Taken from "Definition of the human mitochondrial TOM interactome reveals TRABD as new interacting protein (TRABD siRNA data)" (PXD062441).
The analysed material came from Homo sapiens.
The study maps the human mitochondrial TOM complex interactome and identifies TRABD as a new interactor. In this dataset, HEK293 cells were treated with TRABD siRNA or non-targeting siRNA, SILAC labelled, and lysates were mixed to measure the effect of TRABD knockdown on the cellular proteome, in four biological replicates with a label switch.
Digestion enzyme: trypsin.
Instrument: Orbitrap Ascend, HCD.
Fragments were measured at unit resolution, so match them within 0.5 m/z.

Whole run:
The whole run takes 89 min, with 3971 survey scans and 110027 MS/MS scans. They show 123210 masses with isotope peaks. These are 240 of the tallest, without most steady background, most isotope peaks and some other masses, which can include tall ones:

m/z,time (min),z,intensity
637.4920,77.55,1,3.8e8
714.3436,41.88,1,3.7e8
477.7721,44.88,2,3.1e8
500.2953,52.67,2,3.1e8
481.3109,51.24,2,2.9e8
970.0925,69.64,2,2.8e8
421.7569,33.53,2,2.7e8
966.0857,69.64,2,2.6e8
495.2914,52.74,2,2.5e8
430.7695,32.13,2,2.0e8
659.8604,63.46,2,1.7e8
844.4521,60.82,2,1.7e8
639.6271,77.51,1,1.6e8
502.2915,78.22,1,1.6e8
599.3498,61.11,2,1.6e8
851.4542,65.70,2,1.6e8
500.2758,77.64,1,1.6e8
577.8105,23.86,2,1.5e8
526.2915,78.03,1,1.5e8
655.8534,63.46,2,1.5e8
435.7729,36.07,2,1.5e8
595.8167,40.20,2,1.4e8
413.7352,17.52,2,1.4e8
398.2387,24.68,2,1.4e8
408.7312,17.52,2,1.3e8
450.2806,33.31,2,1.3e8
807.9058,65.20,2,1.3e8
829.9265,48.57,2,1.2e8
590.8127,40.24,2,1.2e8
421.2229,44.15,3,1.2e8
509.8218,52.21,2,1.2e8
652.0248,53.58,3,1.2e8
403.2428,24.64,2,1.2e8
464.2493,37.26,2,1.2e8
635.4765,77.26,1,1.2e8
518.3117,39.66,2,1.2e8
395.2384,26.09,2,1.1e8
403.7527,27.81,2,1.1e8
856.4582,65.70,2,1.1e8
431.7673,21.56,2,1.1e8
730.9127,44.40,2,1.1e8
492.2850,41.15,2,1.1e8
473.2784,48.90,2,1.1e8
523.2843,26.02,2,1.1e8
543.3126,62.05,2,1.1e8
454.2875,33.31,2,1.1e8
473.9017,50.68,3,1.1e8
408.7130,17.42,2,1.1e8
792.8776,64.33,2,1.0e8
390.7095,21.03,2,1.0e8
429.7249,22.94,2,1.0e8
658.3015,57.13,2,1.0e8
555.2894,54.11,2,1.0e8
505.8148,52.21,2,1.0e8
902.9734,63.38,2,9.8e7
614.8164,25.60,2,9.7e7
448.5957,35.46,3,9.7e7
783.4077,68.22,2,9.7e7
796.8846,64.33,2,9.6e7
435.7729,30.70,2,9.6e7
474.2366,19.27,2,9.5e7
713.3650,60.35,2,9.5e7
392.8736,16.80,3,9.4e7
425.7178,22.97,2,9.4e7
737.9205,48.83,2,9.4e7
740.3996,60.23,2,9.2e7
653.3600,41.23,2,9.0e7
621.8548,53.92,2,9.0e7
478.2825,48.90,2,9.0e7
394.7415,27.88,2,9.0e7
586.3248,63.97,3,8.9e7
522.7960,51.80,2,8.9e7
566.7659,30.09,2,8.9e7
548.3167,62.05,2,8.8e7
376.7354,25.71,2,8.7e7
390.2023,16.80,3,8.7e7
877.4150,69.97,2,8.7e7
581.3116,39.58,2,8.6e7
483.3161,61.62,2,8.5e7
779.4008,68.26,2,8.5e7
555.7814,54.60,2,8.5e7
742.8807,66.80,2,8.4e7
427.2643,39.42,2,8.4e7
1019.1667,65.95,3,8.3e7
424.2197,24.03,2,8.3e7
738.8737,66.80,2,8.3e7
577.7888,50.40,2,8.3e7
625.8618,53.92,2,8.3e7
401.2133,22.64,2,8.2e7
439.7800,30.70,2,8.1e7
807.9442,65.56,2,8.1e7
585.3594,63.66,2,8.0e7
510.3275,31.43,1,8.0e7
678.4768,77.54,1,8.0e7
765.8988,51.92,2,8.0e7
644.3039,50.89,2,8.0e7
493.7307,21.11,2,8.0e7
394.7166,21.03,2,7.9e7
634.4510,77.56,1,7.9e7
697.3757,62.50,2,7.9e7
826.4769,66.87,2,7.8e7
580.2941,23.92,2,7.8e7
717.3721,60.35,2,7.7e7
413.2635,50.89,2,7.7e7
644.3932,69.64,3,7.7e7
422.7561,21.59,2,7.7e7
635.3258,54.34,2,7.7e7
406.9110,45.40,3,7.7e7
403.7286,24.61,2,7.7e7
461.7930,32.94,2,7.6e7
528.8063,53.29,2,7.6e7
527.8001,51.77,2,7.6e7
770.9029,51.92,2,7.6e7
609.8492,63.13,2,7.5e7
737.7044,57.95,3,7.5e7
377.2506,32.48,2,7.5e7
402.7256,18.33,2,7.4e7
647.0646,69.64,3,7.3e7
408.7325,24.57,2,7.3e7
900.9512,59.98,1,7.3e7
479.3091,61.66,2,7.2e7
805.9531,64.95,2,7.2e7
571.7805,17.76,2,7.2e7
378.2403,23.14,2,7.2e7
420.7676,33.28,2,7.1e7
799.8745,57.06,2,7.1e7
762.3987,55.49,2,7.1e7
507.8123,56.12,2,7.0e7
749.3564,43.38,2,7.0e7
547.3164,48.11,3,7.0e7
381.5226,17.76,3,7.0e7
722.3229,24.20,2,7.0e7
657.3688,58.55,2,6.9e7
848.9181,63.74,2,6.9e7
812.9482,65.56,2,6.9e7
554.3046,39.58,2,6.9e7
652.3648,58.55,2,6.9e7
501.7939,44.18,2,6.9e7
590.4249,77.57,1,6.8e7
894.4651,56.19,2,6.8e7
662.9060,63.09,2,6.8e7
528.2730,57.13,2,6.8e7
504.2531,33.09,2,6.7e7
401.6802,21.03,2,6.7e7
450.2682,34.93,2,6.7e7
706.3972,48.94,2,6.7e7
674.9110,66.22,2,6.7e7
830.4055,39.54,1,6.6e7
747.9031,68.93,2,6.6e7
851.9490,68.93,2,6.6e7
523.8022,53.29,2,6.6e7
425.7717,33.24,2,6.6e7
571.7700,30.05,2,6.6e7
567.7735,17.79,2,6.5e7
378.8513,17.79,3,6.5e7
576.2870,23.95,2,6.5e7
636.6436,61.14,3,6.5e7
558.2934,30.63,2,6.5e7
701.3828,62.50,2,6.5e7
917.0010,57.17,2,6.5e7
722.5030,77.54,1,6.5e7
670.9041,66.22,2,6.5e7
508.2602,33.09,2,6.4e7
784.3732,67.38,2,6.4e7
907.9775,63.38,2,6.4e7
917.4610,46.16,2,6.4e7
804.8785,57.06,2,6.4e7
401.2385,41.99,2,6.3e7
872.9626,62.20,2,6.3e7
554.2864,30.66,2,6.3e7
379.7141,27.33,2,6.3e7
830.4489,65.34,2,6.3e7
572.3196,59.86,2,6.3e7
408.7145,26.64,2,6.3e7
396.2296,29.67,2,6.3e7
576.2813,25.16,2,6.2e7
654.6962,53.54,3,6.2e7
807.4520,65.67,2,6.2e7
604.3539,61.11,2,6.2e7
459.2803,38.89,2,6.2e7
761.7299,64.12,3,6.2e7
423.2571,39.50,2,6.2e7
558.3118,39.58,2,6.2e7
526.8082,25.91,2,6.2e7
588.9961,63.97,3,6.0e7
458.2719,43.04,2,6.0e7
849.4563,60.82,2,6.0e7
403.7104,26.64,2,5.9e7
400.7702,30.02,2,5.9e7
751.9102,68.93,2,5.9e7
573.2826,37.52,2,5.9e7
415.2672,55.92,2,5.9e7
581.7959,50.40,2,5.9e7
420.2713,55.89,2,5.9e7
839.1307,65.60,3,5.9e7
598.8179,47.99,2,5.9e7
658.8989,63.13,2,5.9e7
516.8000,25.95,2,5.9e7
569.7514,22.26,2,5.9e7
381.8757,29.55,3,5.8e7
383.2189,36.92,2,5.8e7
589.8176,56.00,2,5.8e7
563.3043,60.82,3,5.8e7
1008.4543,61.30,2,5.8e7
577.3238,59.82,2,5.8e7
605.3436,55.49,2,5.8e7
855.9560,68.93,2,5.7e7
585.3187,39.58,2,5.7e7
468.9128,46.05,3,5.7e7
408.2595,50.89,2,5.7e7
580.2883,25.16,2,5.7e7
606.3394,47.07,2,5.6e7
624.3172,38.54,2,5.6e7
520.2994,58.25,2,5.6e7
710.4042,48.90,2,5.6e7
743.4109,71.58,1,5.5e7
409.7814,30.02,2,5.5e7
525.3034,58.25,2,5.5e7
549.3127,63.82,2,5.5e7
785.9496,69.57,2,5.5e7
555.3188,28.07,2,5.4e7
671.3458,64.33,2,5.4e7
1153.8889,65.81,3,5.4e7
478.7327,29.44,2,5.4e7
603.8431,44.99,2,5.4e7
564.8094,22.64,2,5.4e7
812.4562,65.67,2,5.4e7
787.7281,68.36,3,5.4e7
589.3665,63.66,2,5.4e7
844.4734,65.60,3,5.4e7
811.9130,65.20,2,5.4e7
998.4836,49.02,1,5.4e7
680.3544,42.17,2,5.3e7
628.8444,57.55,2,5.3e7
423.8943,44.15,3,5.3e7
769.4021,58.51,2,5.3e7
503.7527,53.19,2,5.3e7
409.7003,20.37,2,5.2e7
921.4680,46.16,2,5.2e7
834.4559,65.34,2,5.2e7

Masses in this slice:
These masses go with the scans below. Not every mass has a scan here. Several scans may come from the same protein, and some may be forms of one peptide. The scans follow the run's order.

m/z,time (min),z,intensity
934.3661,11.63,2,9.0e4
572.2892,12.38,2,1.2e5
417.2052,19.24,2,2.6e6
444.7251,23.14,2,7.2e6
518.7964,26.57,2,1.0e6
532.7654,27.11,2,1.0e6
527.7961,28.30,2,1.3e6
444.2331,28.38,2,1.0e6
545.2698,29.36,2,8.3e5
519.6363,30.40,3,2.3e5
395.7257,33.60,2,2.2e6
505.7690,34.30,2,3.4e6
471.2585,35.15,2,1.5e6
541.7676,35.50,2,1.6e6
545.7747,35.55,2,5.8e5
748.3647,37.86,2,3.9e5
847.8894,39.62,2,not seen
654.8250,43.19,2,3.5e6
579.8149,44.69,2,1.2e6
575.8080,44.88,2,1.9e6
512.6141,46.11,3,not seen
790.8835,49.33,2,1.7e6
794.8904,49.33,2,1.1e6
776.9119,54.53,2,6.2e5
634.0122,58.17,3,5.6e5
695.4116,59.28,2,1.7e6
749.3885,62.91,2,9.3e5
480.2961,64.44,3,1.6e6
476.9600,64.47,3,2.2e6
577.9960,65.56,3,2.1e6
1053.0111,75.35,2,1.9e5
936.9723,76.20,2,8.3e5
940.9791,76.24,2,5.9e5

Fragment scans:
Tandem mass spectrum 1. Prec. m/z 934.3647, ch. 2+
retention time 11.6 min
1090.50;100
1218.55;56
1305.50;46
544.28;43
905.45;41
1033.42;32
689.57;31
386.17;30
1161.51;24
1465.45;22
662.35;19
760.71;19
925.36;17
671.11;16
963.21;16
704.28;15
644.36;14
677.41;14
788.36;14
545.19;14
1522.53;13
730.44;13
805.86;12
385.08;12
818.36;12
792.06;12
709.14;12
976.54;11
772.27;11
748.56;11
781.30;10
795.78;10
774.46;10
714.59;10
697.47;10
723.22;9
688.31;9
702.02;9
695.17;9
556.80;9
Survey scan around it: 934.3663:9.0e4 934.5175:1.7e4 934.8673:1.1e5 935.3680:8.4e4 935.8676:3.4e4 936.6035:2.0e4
Top hit: SGGSGGC[Carbamidomethyl]SGAGGASNC[Carbamidomethyl]GTGSGR[Label:13C(6)15N(4)] - 99%
From: Signal peptidase complex subunit 2 (SPCS2, Q15005)
Labelled peaks: 385.08 = b6-H2O, 386.17 = y4, 544.28 = y6, 644.36 = y15-H2O(2+), 704.28 = y7, 781.30 = y18-H2O(2+), 818.36 = y8, 905.45 = y9, 925.36 = prec-H2O(2+), 963.21 = b13, 976.54 = y10, 1033.42 = y11, 1090.50 = y12, 1161.51 = y13, 1218.55 = y14, 1305.50 = y15, 1465.45 = b18-NH3 or y16, 1522.53 = y17 or b19-NH3

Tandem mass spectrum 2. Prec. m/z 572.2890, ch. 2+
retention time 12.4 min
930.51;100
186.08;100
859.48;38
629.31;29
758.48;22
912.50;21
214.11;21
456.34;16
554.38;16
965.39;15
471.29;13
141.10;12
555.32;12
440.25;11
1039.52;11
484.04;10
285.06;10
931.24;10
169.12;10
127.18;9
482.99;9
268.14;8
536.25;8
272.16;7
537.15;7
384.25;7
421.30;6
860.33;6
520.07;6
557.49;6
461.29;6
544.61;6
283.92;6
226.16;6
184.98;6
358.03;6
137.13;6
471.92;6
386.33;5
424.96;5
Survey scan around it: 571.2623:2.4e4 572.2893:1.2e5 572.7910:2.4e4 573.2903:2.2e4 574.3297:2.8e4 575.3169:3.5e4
Top hit: NVATEGTSTQK[Label:13C(6)15N(2)] - 99%
From: ATP-dependent RNA helicase DDX24 (DDX24, Q9GZR7)
Labelled peaks: 137.13 = y1-H2O, 186.08 = a2, 214.11 = b2, 268.14 = b3-NH3, 285.06 = b3, 384.25 = y3, 386.33 = b4, 421.30 = y8-H2O(2+), 471.29 = y4, 554.38 = y5-H2O or b6-H2O, 629.31 = y6, 758.48 = y7, 859.48 = y8, 860.33 = y8 13C, 912.50 = y9-H2O, 930.51 = y9

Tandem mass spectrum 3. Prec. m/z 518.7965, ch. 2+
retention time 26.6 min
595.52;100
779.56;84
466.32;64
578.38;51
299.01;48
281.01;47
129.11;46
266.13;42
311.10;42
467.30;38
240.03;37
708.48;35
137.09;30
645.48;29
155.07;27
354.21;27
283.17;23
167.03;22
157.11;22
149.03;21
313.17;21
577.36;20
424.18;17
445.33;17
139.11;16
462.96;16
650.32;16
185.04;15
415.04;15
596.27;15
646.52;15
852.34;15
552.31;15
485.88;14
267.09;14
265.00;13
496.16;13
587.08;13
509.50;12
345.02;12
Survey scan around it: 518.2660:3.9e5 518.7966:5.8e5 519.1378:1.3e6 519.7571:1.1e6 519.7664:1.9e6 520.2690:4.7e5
Top hit: EQALQLAQK[Label:13C(6)15N(2)] - 99%
From: Succinate--CoA ligase [ADP-forming] subunit beta, mitochondrial (SUCLA2, Q9P2R7)
Labelled peaks: 137.09 = y1-H2O, 155.07 = y1, 240.03 = b2-H2O, 266.13 = y2-NH3, 283.17 = y2, 311.10 = b3-H2O, 354.21 = y3, 424.18 = b4-H2O, 467.30 = y4, 552.31 = b5-H2O, 577.36 = y5-H2O, 578.38 = y5-NH3, 595.52 = y5, 708.48 = y6, 779.56 = y7

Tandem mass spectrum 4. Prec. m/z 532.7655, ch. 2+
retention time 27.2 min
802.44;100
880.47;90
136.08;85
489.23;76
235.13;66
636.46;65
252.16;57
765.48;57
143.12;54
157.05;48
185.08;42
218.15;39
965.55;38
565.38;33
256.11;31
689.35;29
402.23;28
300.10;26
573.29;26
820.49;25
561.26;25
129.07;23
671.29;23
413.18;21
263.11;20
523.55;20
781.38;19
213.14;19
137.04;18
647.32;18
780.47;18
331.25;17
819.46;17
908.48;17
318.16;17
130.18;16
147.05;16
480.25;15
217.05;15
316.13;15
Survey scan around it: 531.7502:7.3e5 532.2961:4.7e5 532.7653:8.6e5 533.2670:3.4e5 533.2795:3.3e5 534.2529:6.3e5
Top hit: SPDEAYAIAK - 99%
From: Succinate--CoA ligase [ADP-forming] subunit beta, mitochondrial (SUCLA2, Q9P2R7)
Labelled peaks: 129.07 = y1-H2O, 136.08 = Imm-Y, 147.05 = y1, 157.05 = a2, 185.08 = b2, 218.15 = y2, 300.10 = b3, 331.25 = y3, 402.23 = y4, 480.25 = y9-H2O(2+), 489.23 = y9(2+), 565.38 = y5, 636.46 = y6, 765.48 = y7, 880.47 = y8

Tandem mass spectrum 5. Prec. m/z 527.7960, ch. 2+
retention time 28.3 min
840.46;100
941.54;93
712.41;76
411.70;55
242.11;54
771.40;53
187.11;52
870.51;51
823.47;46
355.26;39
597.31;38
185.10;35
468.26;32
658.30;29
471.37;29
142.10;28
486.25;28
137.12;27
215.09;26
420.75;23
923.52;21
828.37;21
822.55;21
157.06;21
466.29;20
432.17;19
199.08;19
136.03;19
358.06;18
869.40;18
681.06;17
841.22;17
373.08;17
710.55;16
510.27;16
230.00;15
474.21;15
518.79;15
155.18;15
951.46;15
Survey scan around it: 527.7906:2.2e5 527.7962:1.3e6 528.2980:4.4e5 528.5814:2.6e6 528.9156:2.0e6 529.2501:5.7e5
Top hit: LTQDEIISK[Label:13C(6)15N(2)] - 99%
From: Kinesin light chain 1 (KLC1, Q07866)
Labelled peaks: 137.12 = y1-H2O, 155.18 = y1, 187.11 = a2, 215.09 = b2, 242.11 = y2, 355.26 = y3, 420.75 = y7(2+), 468.26 = y4, 471.37 = y8(2+), 518.79 = prec-H2O(2+), 597.31 = y5, 712.41 = y6, 840.46 = y7, 923.52 = y8-H2O, 941.54 = y8

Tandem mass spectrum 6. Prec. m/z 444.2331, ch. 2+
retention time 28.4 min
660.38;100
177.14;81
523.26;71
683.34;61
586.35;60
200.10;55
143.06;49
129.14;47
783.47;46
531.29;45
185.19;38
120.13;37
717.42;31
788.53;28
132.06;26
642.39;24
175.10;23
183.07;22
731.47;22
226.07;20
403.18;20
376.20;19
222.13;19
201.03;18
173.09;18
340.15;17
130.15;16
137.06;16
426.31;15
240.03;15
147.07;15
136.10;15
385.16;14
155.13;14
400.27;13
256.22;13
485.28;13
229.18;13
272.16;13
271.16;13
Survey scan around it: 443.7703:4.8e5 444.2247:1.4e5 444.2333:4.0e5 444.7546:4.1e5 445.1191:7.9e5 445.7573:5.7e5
Top hit: NLEQFAR[Label:13C(6)15N(4)] - 98%
From: ATP-dependent RNA helicase DDX24 (DDX24, Q9GZR7)
Labelled peaks: 120.13 = Imm-F, 185.19 = y1, 200.10 = a2, 256.22 = y2, 340.15 = b3-NH3, 385.16 = y3-H2O, 403.18 = y3, 485.28 = b4, 531.29 = y4, 642.39 = y5-H2O, 660.38 = y5

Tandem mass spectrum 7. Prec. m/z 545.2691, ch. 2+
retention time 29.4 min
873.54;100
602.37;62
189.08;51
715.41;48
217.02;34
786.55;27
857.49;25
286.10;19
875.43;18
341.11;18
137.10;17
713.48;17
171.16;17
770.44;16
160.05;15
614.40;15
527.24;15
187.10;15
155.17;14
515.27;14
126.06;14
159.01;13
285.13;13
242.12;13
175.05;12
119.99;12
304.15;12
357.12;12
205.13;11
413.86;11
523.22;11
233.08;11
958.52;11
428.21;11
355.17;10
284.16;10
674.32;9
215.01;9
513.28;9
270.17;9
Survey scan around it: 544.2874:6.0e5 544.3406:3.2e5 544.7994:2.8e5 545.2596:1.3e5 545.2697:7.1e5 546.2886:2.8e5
Top hit: SESALSC[Carbamidomethyl]LSK[Label:13C(6)15N(2)] - 99%
From: ATP-dependent RNA helicase DDX24 (DDX24, Q9GZR7)
Labelled peaks: 137.10 = y1-H2O, 155.17 = y1, 189.08 = a2, 217.02 = b2, 242.12 = y2, 286.10 = b3-H2O, 304.15 = b3, 355.17 = y3, 357.12 = b4-H2O, 515.27 = y4, 602.37 = y5, 715.41 = y6, 786.55 = y7, 873.54 = y8

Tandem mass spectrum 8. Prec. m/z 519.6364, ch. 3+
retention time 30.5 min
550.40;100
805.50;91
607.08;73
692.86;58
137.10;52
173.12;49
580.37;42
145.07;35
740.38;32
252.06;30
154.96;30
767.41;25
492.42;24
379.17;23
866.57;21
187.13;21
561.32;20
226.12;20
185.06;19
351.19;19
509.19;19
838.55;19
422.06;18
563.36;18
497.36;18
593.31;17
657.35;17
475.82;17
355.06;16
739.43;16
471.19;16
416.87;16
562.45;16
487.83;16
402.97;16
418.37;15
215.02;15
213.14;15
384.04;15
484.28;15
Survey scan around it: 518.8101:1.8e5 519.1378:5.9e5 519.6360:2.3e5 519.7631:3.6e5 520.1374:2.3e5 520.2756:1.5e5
Top hit: ATATISAK[Label:13C(6)15N(2)]PQITNPK[Label:13C(6)15N(2)] - 99%
From: WW domain-binding protein 11 (WBP11, Q9Y2W2)
Labelled peaks: 137.10 = y1-H2O, 145.07 = a2, 173.12 = b2, 226.12 = b3-H2O, 252.06 = y2, 471.19 = y8(2+), 550.40 = y10(2+), 563.36 = y5-NH3, 580.37 = y5, 607.08 = y11(2+), 657.35 = y12(2+), 692.86 = y13(2+) or b14-H2O(2+), 805.50 = y7

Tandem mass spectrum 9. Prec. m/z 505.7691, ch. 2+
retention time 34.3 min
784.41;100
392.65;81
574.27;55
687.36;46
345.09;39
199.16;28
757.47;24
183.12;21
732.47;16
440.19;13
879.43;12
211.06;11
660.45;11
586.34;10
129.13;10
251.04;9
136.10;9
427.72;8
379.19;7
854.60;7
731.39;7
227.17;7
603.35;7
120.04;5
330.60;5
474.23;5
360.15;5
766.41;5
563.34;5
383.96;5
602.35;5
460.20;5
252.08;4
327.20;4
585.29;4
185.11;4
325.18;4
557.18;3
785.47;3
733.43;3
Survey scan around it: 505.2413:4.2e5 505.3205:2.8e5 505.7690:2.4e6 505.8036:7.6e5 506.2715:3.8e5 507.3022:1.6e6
Top hit: LLPLNDC[Carbamidomethyl]R[Label:13C(6)15N(4)] - 99%
From: Cofilin-2 (CFL2, Q9Y281)
Labelled peaks: 185.11 = y1, 199.16 = a2, 227.17 = b2, 327.20 = y2-H2O, 345.09 = y2, 392.65 = y6(2+), 440.19 = y7-H2O(2+), 460.20 = y3, 557.18 = y4-NH3, 574.27 = y4, 687.36 = y5, 766.41 = y6-H2O, 784.41 = y6, 785.47 = y6 13C, 879.43 = y7-H2O

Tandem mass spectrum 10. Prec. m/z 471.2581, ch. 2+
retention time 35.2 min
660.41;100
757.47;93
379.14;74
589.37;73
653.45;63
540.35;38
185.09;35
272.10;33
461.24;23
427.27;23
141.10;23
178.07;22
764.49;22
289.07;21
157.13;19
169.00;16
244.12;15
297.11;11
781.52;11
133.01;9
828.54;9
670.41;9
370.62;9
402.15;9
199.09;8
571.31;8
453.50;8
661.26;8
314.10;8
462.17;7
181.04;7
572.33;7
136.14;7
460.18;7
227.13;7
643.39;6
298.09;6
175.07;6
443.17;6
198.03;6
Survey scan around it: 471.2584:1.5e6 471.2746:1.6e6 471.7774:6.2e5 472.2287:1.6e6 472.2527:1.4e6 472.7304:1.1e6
Top hit: C[Carbamidomethyl]QLLLER[Label:13C(6)15N(4)] - 99%
From: Exportin-7 (XPO7, Q9UIA9)
Labelled peaks: 133.01 = a1, 185.09 = y1, 272.10 = b2-NH3, 289.07 = b2, 297.11 = y2-NH3, 314.10 = y2, 402.15 = b3, 427.27 = y3, 540.35 = y4, 653.45 = y5, 757.47 = b6, 764.49 = y6-NH3, 781.52 = y6

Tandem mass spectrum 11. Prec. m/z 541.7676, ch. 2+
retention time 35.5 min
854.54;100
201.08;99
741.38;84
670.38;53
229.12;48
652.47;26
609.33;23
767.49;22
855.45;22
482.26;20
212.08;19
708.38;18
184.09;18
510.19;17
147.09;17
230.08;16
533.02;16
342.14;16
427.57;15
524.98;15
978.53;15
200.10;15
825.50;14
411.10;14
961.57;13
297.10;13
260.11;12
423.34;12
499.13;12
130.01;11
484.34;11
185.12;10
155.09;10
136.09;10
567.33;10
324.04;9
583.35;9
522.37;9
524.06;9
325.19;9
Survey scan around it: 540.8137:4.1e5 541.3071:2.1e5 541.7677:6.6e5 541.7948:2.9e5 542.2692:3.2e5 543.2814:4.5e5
Top hit: NNLASC[Carbamidomethyl]YLK - 99%
From: Kinesin light chain 1 (KLC1, Q07866) (or a close relative)
Labelled peaks: 136.09 = Imm-Y, 147.09 = y1, 201.08 = a2, 212.08 = b2-NH3, 229.12 = b2, 260.11 = y2, 342.14 = b3, 423.34 = y3, 482.26 = b5-H2O, 533.02 = prec-H2O(2+), 583.35 = y4, 670.38 = y5, 741.38 = y6, 854.54 = y7, 855.45 = y7 13C

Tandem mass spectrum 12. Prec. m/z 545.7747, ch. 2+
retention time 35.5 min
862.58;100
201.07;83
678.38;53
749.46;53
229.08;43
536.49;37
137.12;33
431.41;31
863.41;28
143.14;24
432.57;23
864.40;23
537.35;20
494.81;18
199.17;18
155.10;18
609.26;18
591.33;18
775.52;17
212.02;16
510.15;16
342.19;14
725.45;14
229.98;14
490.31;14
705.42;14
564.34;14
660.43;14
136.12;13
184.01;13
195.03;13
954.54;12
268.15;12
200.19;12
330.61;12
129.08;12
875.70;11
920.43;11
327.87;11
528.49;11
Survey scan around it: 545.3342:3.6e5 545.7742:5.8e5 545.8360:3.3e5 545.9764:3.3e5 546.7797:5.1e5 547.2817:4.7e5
Compared with scan 11, this peptide measures about 8.01 Da heavier. Recurring here: that scan's b2 and b3. Moved by the same mass: that scan's y1 to 155.10, y2 to 268.15, y3 to 431.41, y4 to 591.33, y5 to 678.38.
Top hit: NNLASC[Carbamidomethyl]YLK[Label:13C(6)15N(2)] - 99%
From: Kinesin light chain 1 (KLC1, Q07866) (or a close relative)
Labelled peaks: 136.12 = Imm-Y, 137.12 = y1-H2O, 155.10 = y1, 201.07 = a2, 212.02 = b2-NH3, 229.08 = b2, 268.15 = y2, 342.19 = b3, 431.41 = y3, 536.49 = prec-H2O(2+), 591.33 = y4, 660.43 = b6 or y5-H2O, 678.38 = y5, 749.46 = y6, 862.58 = y7, 863.41 = y7 13C

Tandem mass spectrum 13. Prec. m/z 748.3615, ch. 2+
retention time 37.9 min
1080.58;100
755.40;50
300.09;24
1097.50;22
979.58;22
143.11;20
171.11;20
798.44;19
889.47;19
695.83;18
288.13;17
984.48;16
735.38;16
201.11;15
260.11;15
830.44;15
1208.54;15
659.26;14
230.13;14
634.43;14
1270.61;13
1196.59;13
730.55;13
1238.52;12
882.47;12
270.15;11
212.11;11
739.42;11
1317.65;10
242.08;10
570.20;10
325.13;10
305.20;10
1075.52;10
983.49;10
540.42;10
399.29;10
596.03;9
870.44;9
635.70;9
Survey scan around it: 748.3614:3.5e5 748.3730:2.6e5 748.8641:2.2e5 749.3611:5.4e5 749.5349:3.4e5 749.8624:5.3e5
Top hit: VAEVLNDPENMEK[Label:13C(6)15N(2)] - 99%
From: Kinesin light chain 1 (KLC1, Q07866)
Labelled peaks: 143.11 = a2, 171.11 = b2, 300.09 = b3, 399.29 = b4, 540.42 = y9-H2O(2+), 739.42 = prec-H2O(2+), 755.40 = y6, 870.44 = y7, 984.48 = y8, 1080.58 = y9-NH3, 1097.50 = y9, 1196.59 = y10

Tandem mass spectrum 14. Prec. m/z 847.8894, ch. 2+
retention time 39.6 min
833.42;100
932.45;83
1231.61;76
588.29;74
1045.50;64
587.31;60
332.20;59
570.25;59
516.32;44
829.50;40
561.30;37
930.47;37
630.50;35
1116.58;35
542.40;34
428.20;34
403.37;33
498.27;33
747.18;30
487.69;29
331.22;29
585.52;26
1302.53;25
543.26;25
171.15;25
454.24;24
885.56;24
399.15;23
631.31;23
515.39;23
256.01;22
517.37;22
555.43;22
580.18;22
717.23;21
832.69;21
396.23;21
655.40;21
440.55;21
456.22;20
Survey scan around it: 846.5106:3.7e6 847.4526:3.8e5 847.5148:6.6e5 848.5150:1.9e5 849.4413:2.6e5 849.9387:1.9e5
Top hit: FGSTADALVSDDETTR[Label:13C(6)15N(4)] - 99%
From: Transport and Golgi organization protein 1 homolog (MIA3, Q5JRA6)
Labelled peaks: 498.27 = y4-H2O, 516.32 = y4, 561.30 = b6-H2O, 631.31 = y5, 833.42 = y7, 932.45 = y8, 1045.50 = y9, 1116.58 = y10, 1231.61 = y11, 1302.53 = y12

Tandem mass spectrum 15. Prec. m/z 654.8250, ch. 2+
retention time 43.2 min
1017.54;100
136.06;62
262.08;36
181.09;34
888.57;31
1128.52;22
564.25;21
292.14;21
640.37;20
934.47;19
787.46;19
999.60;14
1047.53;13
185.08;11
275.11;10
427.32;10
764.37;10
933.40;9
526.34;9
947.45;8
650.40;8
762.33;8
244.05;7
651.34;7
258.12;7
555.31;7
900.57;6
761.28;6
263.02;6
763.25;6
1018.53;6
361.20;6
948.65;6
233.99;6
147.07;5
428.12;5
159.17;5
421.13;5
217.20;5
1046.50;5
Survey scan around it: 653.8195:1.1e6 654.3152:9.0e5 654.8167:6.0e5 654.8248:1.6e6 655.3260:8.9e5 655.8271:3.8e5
Top hit: YQETFNVIER[Label:13C(6)15N(4)] - 99%
From: Delta(3,5)-Delta(2,4)-dienoyl-CoA isomerase, mitochondrial (ECH1, Q13011)
Labelled peaks: 185.08 = y1, 275.11 = b2-NH3, 292.14 = b2, 421.13 = b3, 427.32 = y3, 526.34 = y4, 564.25 = y9-H2O(2+), 640.37 = y5, 787.46 = y6, 888.57 = y7, 999.60 = y8-H2O, 1017.54 = y8, 1018.53 = y8 13C, 1128.52 = y9-NH3

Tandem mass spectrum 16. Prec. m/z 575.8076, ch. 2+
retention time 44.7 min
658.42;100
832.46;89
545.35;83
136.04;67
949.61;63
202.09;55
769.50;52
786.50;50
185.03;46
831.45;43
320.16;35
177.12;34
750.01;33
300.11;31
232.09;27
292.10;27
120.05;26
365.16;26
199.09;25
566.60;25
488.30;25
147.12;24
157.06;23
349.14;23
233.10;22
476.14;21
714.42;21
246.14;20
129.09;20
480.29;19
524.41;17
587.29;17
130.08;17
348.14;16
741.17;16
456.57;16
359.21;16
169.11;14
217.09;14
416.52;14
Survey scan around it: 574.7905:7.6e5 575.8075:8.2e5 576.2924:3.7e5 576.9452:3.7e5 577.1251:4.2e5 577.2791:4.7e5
Top hit: SNYQLGELVK - 99%
From: Exportin-7 (XPO7, Q9UIA9)
Labelled peaks: 129.09 = y1-H2O, 136.04 = Imm-Y, 147.12 = y1, 185.03 = b2-NH3, 202.09 = b2, 246.14 = y2, 348.14 = b3-NH3, 359.21 = y3, 365.16 = b3, 476.14 = b4-NH3, 488.30 = y4, 545.35 = y5, 658.42 = y6, 769.50 = y7-NH3, 786.50 = y7, 949.61 = y8

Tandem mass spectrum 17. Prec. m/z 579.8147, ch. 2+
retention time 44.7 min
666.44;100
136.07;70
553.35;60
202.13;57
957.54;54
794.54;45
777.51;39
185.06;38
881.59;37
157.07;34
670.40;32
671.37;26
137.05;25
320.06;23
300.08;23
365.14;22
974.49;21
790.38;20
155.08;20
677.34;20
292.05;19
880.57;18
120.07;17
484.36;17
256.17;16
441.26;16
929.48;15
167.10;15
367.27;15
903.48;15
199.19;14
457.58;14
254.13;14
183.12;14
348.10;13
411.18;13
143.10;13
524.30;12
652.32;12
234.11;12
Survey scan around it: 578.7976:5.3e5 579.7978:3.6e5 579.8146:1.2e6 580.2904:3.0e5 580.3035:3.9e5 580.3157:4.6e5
Against scan 16, this peptide measures about 8.01 Da heavier. Recurring here: that scan's b2 and b3. Shifted by that mass: scan 16's y1 to 155.08, y2 to 254.13, y3 to 367.27, y5 to 553.35, y6 to 666.44.
Top hit: SNYQLGELVK[Label:13C(6)15N(2)] - 99%
From: Exportin-7 (XPO7, Q9UIA9)
Labelled peaks: 136.07 = Imm-Y, 155.08 = y1, 185.06 = b2-NH3, 202.13 = b2, 254.13 = y2, 348.10 = b3-NH3, 365.14 = b3, 367.27 = y3, 553.35 = y5, 666.44 = y6, 777.51 = y7-NH3, 794.54 = y7, 957.54 = y8

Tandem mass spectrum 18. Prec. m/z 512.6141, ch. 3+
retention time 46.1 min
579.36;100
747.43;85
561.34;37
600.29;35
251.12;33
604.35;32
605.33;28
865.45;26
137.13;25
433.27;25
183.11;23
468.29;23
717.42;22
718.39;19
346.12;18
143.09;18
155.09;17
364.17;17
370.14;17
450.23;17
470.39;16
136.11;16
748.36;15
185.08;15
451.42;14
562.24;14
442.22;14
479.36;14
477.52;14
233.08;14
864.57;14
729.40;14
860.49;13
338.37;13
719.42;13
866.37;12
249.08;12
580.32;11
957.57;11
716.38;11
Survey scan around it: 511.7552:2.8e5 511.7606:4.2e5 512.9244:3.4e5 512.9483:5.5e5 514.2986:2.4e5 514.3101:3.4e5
Top hit: HLLSQPLFTESQK[Label:13C(6)15N(2)] - 99%
From: ATP-dependent RNA helicase DDX24 (DDX24, Q9GZR7)
Labelled peaks: 137.13 = y1-H2O, 155.09 = y1, 183.11 = b3(2+), 233.08 = b2-H2O, 251.12 = b2, 346.12 = b3-H2O, 364.17 = b3, 370.14 = y3, 433.27 = b4-H2O, 470.39 = y8-H2O(2+), 479.36 = y8(2+), 561.34 = b5-H2O, 579.36 = b5, 580.32 = b5 13C, 600.29 = y5, 747.43 = y6, 748.36 = y6 13C, 860.49 = y7, 957.57 = y8

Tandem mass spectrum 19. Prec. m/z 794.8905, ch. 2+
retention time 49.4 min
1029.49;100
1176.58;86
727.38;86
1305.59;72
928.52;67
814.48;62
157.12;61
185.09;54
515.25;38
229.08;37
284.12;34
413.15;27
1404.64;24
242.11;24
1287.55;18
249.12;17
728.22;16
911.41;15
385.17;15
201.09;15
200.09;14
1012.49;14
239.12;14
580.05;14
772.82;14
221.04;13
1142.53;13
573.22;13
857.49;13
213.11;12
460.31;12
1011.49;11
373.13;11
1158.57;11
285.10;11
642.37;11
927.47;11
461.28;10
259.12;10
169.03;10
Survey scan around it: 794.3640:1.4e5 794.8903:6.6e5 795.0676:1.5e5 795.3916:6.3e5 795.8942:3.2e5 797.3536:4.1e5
Top hit: ALVEFTNSPDC[Carbamidomethyl]LSK[Label:13C(6)15N(2)] - 99%
From: Exportin-7 (XPO7, Q9UIA9)
Labelled peaks: 157.12 = a2, 185.09 = b2, 242.11 = y2, 284.12 = b3, 385.17 = a4, 413.15 = b4, 515.25 = y4, 727.38 = y6, 728.22 = y6 13C, 814.48 = y7, 911.41 = y8-NH3, 928.52 = y8, 1011.49 = y9-H2O, 1012.49 = y9-NH3, 1029.49 = y9, 1158.57 = y10-H2O, 1176.58 = y10, 1287.55 = y11-H2O, 1305.59 = y11, 1404.64 = y12

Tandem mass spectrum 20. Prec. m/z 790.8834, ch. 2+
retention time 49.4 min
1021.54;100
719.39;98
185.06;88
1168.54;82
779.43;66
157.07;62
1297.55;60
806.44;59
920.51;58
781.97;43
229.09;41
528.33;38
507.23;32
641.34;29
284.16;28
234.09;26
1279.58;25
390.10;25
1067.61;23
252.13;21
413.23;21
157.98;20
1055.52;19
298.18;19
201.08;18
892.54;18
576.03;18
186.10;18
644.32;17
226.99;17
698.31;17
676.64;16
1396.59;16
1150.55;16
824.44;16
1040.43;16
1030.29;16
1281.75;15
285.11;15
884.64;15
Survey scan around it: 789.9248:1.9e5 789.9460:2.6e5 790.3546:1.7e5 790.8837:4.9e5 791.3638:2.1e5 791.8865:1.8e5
Compared with scan 19, the neutral mass is about 8.01 Da lighter. Shared peaks include scan 19's b2, b3 and b4. Shifted by that mass: that scan's y2 to 234.09, y4 to 507.23, y6 to 719.39, y7 to 806.44, y8 to 920.51.
Top hit: ALVEFTNSPDC[Carbamidomethyl]LSK - 99%
From: Exportin-7 (XPO7, Q9UIA9)
Labelled peaks: 157.07 = a2, 185.06 = b2, 234.09 = y2, 284.16 = b3, 413.23 = b4, 507.23 = y4, 644.32 = b6-NH3, 719.39 = y6, 781.97 = prec-H2O(2+), 806.44 = y7, 920.51 = y8, 1021.54 = y9, 1150.55 = y10-H2O, 1168.54 = y10, 1279.58 = y11-H2O, 1297.55 = y11, 1396.59 = y12

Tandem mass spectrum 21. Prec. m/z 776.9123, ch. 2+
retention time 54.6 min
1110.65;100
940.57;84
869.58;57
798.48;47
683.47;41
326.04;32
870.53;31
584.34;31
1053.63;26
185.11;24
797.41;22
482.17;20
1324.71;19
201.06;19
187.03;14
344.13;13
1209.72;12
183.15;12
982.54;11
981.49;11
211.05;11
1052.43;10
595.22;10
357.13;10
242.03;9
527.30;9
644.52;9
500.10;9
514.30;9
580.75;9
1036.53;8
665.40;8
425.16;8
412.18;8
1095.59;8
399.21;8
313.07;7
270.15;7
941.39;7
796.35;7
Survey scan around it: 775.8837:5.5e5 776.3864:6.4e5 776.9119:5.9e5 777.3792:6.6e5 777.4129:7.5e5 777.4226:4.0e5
Top hit: EVDVGLAADVGTLQR[Label:13C(6)15N(4)] - 99%
From: Delta(3,5)-Delta(2,4)-dienoyl-CoA isomerase, mitochondrial (ECH1, Q13011)
Labelled peaks: 185.11 = y1, 201.06 = a2, 211.05 = b2-H2O, 313.07 = y2, 326.04 = b3-H2O, 344.13 = b3, 425.16 = b4-H2O, 482.17 = b5-H2O, 527.30 = y4 or y10(2+), 584.34 = y5, 595.22 = b6-H2O, 665.40 = y6-H2O, 683.47 = y6, 798.48 = y7, 869.58 = y8, 940.57 = y9, 941.39 = y9 13C, 1036.53 = y10-NH3, 1053.63 = y10, 1110.65 = y11, 1209.72 = y12, 1324.71 = y13

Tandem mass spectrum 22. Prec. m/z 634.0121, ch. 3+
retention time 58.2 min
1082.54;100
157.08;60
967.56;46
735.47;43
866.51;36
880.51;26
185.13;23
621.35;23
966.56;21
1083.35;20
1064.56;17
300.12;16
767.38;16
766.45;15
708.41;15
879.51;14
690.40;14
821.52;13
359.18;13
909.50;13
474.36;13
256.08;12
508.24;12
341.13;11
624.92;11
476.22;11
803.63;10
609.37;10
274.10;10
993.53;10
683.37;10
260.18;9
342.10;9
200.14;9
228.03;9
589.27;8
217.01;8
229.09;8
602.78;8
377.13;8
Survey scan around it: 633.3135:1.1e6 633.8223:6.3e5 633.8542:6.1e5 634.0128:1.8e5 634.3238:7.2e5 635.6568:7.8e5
Top hit: HLVGVDSLIGPETQIGEK[Label:13C(6)15N(2)] - 90%
From: Translation initiation factor eIF2B subunit gamma (EIF2B3, Q9NR50)
Labelled peaks: 341.13 = y3, 609.37 = b12(2+), 621.35 = b6, 683.37 = y6, 690.40 = b7-H2O, 708.41 = b7, 821.52 = b8, 909.50 = y8, 966.56 = y9

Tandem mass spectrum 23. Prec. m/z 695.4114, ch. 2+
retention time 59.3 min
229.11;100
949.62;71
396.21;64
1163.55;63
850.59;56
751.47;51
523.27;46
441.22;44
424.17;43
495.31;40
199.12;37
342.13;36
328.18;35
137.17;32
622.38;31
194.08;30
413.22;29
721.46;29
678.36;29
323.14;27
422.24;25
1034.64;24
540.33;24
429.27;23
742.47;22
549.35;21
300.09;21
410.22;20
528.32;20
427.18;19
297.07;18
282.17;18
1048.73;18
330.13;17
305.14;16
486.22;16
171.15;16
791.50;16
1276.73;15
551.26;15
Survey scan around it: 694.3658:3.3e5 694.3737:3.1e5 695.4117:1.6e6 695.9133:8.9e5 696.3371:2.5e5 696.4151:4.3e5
Top hit: LGGNVVVSLEGK[Label:13C(6)15N(2)]PL - 99%
From: Cofilin-2 (CFL2, Q9Y281)
Labelled peaks: 171.15 = b2, 229.11 = y2, 342.13 = b4, 413.22 = a5, 422.24 = y4, 424.17 = b5-NH3, 441.22 = b5, 523.27 = b6-NH3, 540.33 = b6, 551.26 = y5, 622.38 = b7-NH3, 751.47 = y7, 850.59 = y8, 949.62 = y9, 1048.73 = y10, 1276.73 = y13

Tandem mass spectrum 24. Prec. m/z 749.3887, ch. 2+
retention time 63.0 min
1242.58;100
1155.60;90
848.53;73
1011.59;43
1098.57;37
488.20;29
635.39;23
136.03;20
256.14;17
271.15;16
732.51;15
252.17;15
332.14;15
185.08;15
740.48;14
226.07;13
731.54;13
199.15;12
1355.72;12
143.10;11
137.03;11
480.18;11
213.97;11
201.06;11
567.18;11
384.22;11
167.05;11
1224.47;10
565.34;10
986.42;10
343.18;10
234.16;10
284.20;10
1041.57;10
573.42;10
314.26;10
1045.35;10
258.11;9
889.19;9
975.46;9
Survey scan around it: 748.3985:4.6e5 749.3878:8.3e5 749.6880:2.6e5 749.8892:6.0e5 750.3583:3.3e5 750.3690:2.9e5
Top hit: AALSGSYVNFGVFR[Label:13C(6)15N(4)] - 99%
From: Exportin-7 (XPO7, Q9UIA9)
Labelled peaks: 136.03 = Imm-Y, 143.10 = b2, 167.05 = y1-H2O, 185.08 = y1, 256.14 = b3, 314.26 = y2-H2O, 332.14 = y2, 343.18 = b4, 488.20 = y4, 635.39 = y5, 740.48 = prec-H2O(2+), 848.53 = y7, 1011.59 = y8, 1098.57 = y9, 1155.60 = y10, 1242.58 = y11, 1355.72 = y12

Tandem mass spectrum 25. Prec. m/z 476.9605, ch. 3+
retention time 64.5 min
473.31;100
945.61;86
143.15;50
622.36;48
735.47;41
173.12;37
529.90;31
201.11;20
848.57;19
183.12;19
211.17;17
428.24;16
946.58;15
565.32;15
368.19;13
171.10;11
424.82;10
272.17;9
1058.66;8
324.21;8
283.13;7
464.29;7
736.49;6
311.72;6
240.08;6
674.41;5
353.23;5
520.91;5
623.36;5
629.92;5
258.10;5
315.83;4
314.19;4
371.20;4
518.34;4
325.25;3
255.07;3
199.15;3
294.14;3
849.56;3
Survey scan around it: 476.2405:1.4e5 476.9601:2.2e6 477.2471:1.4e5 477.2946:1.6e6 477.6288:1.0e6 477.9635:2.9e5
Top hit: AVSILPLLGHGVPR - 99%
From: WW domain-binding protein 11 (WBP11, Q9Y2W2)
Labelled peaks: 143.15 = a2, 171.10 = b2, 240.08 = b3-H2O, 255.07 = y2-NH3, 258.10 = b3, 272.17 = y2, 311.72 = y6(2+), 368.19 = y7(2+), 424.82 = y8(2+), 428.24 = y4, 464.29 = y9-H2O(2+), 473.31 = y9(2+), 529.90 = y10(2+) or b11(2+), 565.32 = y5, 622.36 = y6, 623.36 = y6 13C, 629.92 = y12(2+), 735.47 = y7, 736.49 = y7 13C, 848.57 = y8, 849.56 = y8 13C, 945.61 = y9, 946.58 = y9 13C, 1058.66 = y10 or b11

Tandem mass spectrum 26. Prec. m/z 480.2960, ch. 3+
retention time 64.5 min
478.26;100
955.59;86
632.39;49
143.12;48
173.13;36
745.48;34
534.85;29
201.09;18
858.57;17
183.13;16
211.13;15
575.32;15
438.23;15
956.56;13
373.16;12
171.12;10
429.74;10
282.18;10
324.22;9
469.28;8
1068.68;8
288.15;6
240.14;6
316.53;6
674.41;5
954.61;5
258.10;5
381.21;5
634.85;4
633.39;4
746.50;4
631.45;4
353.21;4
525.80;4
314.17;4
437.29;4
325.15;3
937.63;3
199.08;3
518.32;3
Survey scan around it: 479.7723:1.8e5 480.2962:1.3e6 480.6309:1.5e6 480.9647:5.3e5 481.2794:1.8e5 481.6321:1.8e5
Relative to scan 25, this peptide measures about 10.01 Da heavier. The peaks in common include scan 25's b2 and b3. Moved by the same mass: that scan's y2 to 282.18, y4 to 438.23, y5 to 575.32, y6 to 632.39, y7 to 745.48.
Top hit: AVSILPLLGHGVPR[Label:13C(6)15N(4)] - 99%
From: WW domain-binding protein 11 (WBP11, Q9Y2W2)
Labelled peaks: 143.12 = a2, 171.12 = b2, 240.14 = b3-H2O, 258.10 = b3, 282.18 = y2, 288.15 = y5(2+), 353.21 = b4-H2O, 373.16 = y7(2+), 381.21 = y3, 429.74 = y8(2+), 438.23 = y4, 478.26 = y9(2+), 534.85 = y10(2+), 575.32 = y5, 632.39 = y6, 633.39 = y6 13C, 634.85 = y12(2+), 745.48 = y7, 746.50 = y7 13C, 858.57 = y8, 955.59 = y9, 956.56 = y9 13C, 1068.68 = y10

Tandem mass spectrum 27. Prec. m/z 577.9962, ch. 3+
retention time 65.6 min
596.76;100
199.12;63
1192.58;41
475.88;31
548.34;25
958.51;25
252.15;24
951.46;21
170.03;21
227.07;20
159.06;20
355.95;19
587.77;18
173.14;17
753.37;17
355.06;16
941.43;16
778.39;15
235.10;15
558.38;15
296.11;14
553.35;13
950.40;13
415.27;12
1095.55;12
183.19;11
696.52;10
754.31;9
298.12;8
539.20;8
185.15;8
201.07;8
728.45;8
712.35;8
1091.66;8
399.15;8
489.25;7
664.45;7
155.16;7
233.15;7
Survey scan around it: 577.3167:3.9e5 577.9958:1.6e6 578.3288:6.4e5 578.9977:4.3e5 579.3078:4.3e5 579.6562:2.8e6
Top hit: LLLSIPHSDLLDYPK[Label:13C(6)15N(2)] - 99%
From: Exportin-7 (XPO7, Q9UIA9)
Labelled peaks: 155.16 = y1, 199.12 = a2, 227.07 = b2, 235.10 = y2-NH3, 252.15 = y2, 415.27 = y3, 489.25 = b9(2+), 548.34 = y9(2+), 587.77 = y10-H2O(2+), 596.76 = y10(2+), 753.37 = y13(2+), 941.43 = y8-NH3, 958.51 = y8, 1095.55 = y9, 1192.58 = y10

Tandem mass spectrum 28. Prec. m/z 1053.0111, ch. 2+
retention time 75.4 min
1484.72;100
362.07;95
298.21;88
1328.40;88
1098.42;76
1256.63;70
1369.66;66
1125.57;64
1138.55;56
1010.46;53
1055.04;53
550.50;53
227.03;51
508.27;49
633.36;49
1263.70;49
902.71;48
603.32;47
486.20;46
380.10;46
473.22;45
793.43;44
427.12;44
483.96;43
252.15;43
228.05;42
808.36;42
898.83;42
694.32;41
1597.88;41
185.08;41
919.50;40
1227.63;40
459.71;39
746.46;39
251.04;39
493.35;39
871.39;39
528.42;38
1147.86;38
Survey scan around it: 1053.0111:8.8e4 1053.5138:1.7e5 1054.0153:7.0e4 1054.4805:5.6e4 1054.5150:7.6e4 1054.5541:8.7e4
Top hit: MFTAGIDLMDMASDILQPK[Label:13C(6)15N(2)] - 99%
From: Delta(3,5)-Delta(2,4)-dienoyl-CoA isomerase, mitochondrial (ECH1, Q13011)
Labelled peaks: 251.04 = a2, 252.15 = y2, 362.07 = b3-H2O or y3-H2O, 380.10 = b3, 493.35 = y4, 508.27 = b5, 603.32 = b6-H2O, 808.36 = y7, 1010.46 = y9, 1125.57 = y10, 1256.63 = y11, 1369.66 = y12, 1484.72 = y13, 1597.88 = y14

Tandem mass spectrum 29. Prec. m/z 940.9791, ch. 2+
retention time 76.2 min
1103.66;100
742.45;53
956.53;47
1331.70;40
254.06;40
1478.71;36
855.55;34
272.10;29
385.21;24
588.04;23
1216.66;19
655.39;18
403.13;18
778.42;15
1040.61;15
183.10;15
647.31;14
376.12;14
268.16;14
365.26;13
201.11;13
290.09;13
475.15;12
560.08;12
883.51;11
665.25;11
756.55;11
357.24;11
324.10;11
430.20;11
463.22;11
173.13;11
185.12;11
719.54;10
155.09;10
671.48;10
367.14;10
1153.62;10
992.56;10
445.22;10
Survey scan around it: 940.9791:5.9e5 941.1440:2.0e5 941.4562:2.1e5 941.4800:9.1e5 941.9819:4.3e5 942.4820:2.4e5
Top hit: DSSLFDIFTLSC[Carbamidomethyl]NLLK[Label:13C(6)15N(2)] - 99%
From: Exportin-7 (XPO7, Q9UIA9)
Labelled peaks: 155.09 = y1, 185.12 = b2-H2O, 268.16 = y2, 272.10 = b3-H2O, 290.09 = b3, 385.21 = b4-H2O, 403.13 = b4, 647.31 = b6-H2O, 655.39 = y5, 665.25 = b6, 742.45 = y6, 778.42 = b7, 855.55 = y7, 883.51 = y15(2+), 956.53 = y8, 1103.66 = y9, 1216.66 = y10, 1331.70 = y11, 1478.71 = y12

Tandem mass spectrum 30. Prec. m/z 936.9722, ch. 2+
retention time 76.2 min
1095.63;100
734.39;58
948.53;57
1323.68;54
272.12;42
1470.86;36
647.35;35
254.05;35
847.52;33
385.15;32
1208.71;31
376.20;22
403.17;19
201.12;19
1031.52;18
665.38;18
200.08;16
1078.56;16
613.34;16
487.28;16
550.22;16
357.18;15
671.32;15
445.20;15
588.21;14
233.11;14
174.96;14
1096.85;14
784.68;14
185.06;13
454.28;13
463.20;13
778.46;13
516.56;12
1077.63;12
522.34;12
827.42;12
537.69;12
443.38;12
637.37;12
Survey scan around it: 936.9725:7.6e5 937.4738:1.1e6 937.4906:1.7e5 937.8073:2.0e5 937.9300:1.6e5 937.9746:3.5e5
Compared with scan 29, this peptide measures about 8.01 Da lighter. Recurring here: scan 29's b4, b6 and b7. Moved by the same mass: that scan's y5 to 647.35, y6 to 734.39, y7 to 847.52, y8 to 948.53, y9 to 1095.63.
Top hit: DSSLFDIFTLSC[Carbamidomethyl]NLLK - 99%
From: Exportin-7 (XPO7, Q9UIA9)
Labelled peaks: 174.96 = a2, 185.06 = b2-H2O, 272.12 = b3-H2O, 385.15 = b4-H2O, 403.17 = b4, 487.28 = y4, 522.34 = a5, 550.22 = b5, 637.37 = a6, 647.35 = y5, 665.38 = b6, 734.39 = y6, 778.46 = b7, 847.52 = y7, 948.53 = y8, 1077.63 = y9-H2O, 1078.56 = y9-NH3, 1095.63 = y9, 1208.71 = y10, 1323.68 = y11, 1470.86 = y12

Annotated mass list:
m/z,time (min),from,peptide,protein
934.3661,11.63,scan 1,SGGSGGC[Carbamidomethyl]SGAGGASNC[Carbamidomethyl]GTGSGR[Label:13C(6)15N(4)],SPCS2
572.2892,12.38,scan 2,NVATEGTSTQK[Label:13C(6)15N(2)],DDX24
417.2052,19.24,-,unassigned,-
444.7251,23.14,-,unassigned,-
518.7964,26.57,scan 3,EQALQLAQK[Label:13C(6)15N(2)],SUCLA2
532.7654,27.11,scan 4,SPDEAYAIAK,SUCLA2
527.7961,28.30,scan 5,LTQDEIISK[Label:13C(6)15N(2)],KLC1
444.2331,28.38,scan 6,NLEQFAR[Label:13C(6)15N(4)],DDX24
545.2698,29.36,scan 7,SESALSC[Carbamidomethyl]LSK[Label:13C(6)15N(2)],DDX24
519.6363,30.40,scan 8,ATATISAK[Label:13C(6)15N(2)]PQITNPK[Label:13C(6)15N(2)],WBP11
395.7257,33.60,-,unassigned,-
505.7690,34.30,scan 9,LLPLNDC[Carbamidomethyl]R[Label:13C(6)15N(4)],CFL2
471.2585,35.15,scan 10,C[Carbamidomethyl]QLLLER[Label:13C(6)15N(4)],XPO7
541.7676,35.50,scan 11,NNLASC[Carbamidomethyl]YLK,KLC1 (or a close relative)
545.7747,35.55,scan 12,NNLASC[Carbamidomethyl]YLK[Label:13C(6)15N(2)],KLC1 (or a close relative)
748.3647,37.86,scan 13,VAEVLNDPENMEK[Label:13C(6)15N(2)],KLC1
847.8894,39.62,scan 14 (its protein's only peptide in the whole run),FGSTADALVSDDETTR[Label:13C(6)15N(4)],MIA3 (rests on one peptide)
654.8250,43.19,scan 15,YQETFNVIER[Label:13C(6)15N(4)],ECH1
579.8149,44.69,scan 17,SNYQLGELVK[Label:13C(6)15N(2)],XPO7
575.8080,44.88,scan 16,SNYQLGELVK,XPO7
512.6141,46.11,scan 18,HLLSQPLFTESQK[Label:13C(6)15N(2)],DDX24
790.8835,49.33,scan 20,ALVEFTNSPDC[Carbamidomethyl]LSK,XPO7
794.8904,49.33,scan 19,ALVEFTNSPDC[Carbamidomethyl]LSK[Label:13C(6)15N(2)],XPO7
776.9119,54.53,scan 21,EVDVGLAADVGTLQR[Label:13C(6)15N(4)],ECH1
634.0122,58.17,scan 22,HLVGVDSLIGPETQIGEK[Label:13C(6)15N(2)],EIF2B3
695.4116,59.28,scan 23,LGGNVVVSLEGK[Label:13C(6)15N(2)]PL,CFL2
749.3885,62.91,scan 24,AALSGSYVNFGVFR[Label:13C(6)15N(4)],XPO7
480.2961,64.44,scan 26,AVSILPLLGHGVPR[Label:13C(6)15N(4)],WBP11
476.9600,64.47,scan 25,AVSILPLLGHGVPR,WBP11
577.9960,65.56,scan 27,LLLSIPHSDLLDYPK[Label:13C(6)15N(2)],XPO7
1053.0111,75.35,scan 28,MFTAGIDLMDMASDILQPK[Label:13C(6)15N(2)],ECH1
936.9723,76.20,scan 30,DSSLFDIFTLSC[Carbamidomethyl]NLLK,XPO7
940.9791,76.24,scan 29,DSSLFDIFTLSC[Carbamidomethyl]NLLK[Label:13C(6)15N(2)],XPO7

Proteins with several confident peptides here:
- Scans 2, 6, 7 and 18: 4 peptides of ATP-dependent RNA helicase DDX24 (DDX24, Q9GZR7). These scans cover residues 106-116, 629-635, 794-806 and 826-835 of its 859 residues.
- Scans 3 and 4: 2 peptides of Succinate--CoA ligase [ADP-forming] subunit beta, mitochondrial (SUCLA2, Q9P2R7). These scans cover residues 79-88 and 217-225 of its 463 residues.
- Scans 5, 11, 12 and 13: 3 peptides of Kinesin light chain 1 (KLC1, Q07866). These scans cover residues 19-27, 385-393 and 506-518 of its 573 residues. 1 of the peptides could also come from a close relative.
- Scans 8, 25 and 26: 2 peptides of WW domain-binding protein 11 (WBP11, Q9Y2W2). These scans cover residues 179-192 and 558-572 of its 641 residues.
- Scans 9 and 23: 2 peptides of Cofilin-2 (CFL2, Q9Y281). These scans cover residues 74-81 and 153-166 of its 166 residues.
- Scans 10, 16, 17, 19, 20, 24, 27, 29 and 30: 6 peptides of Exportin-7 (XPO7, Q9UIA9). These scans cover residues 33-53, 183-198, 339-348, 841-854 and 871-885 of its 1087 residues.
- Scans 15, 21 and 28: 3 peptides of Delta(3,5)-Delta(2,4)-dienoyl-CoA isomerase, mitochondrial (ECH1, Q13011). These scans cover residues 113-131, 149-158 and 197-211 of its 328 residues.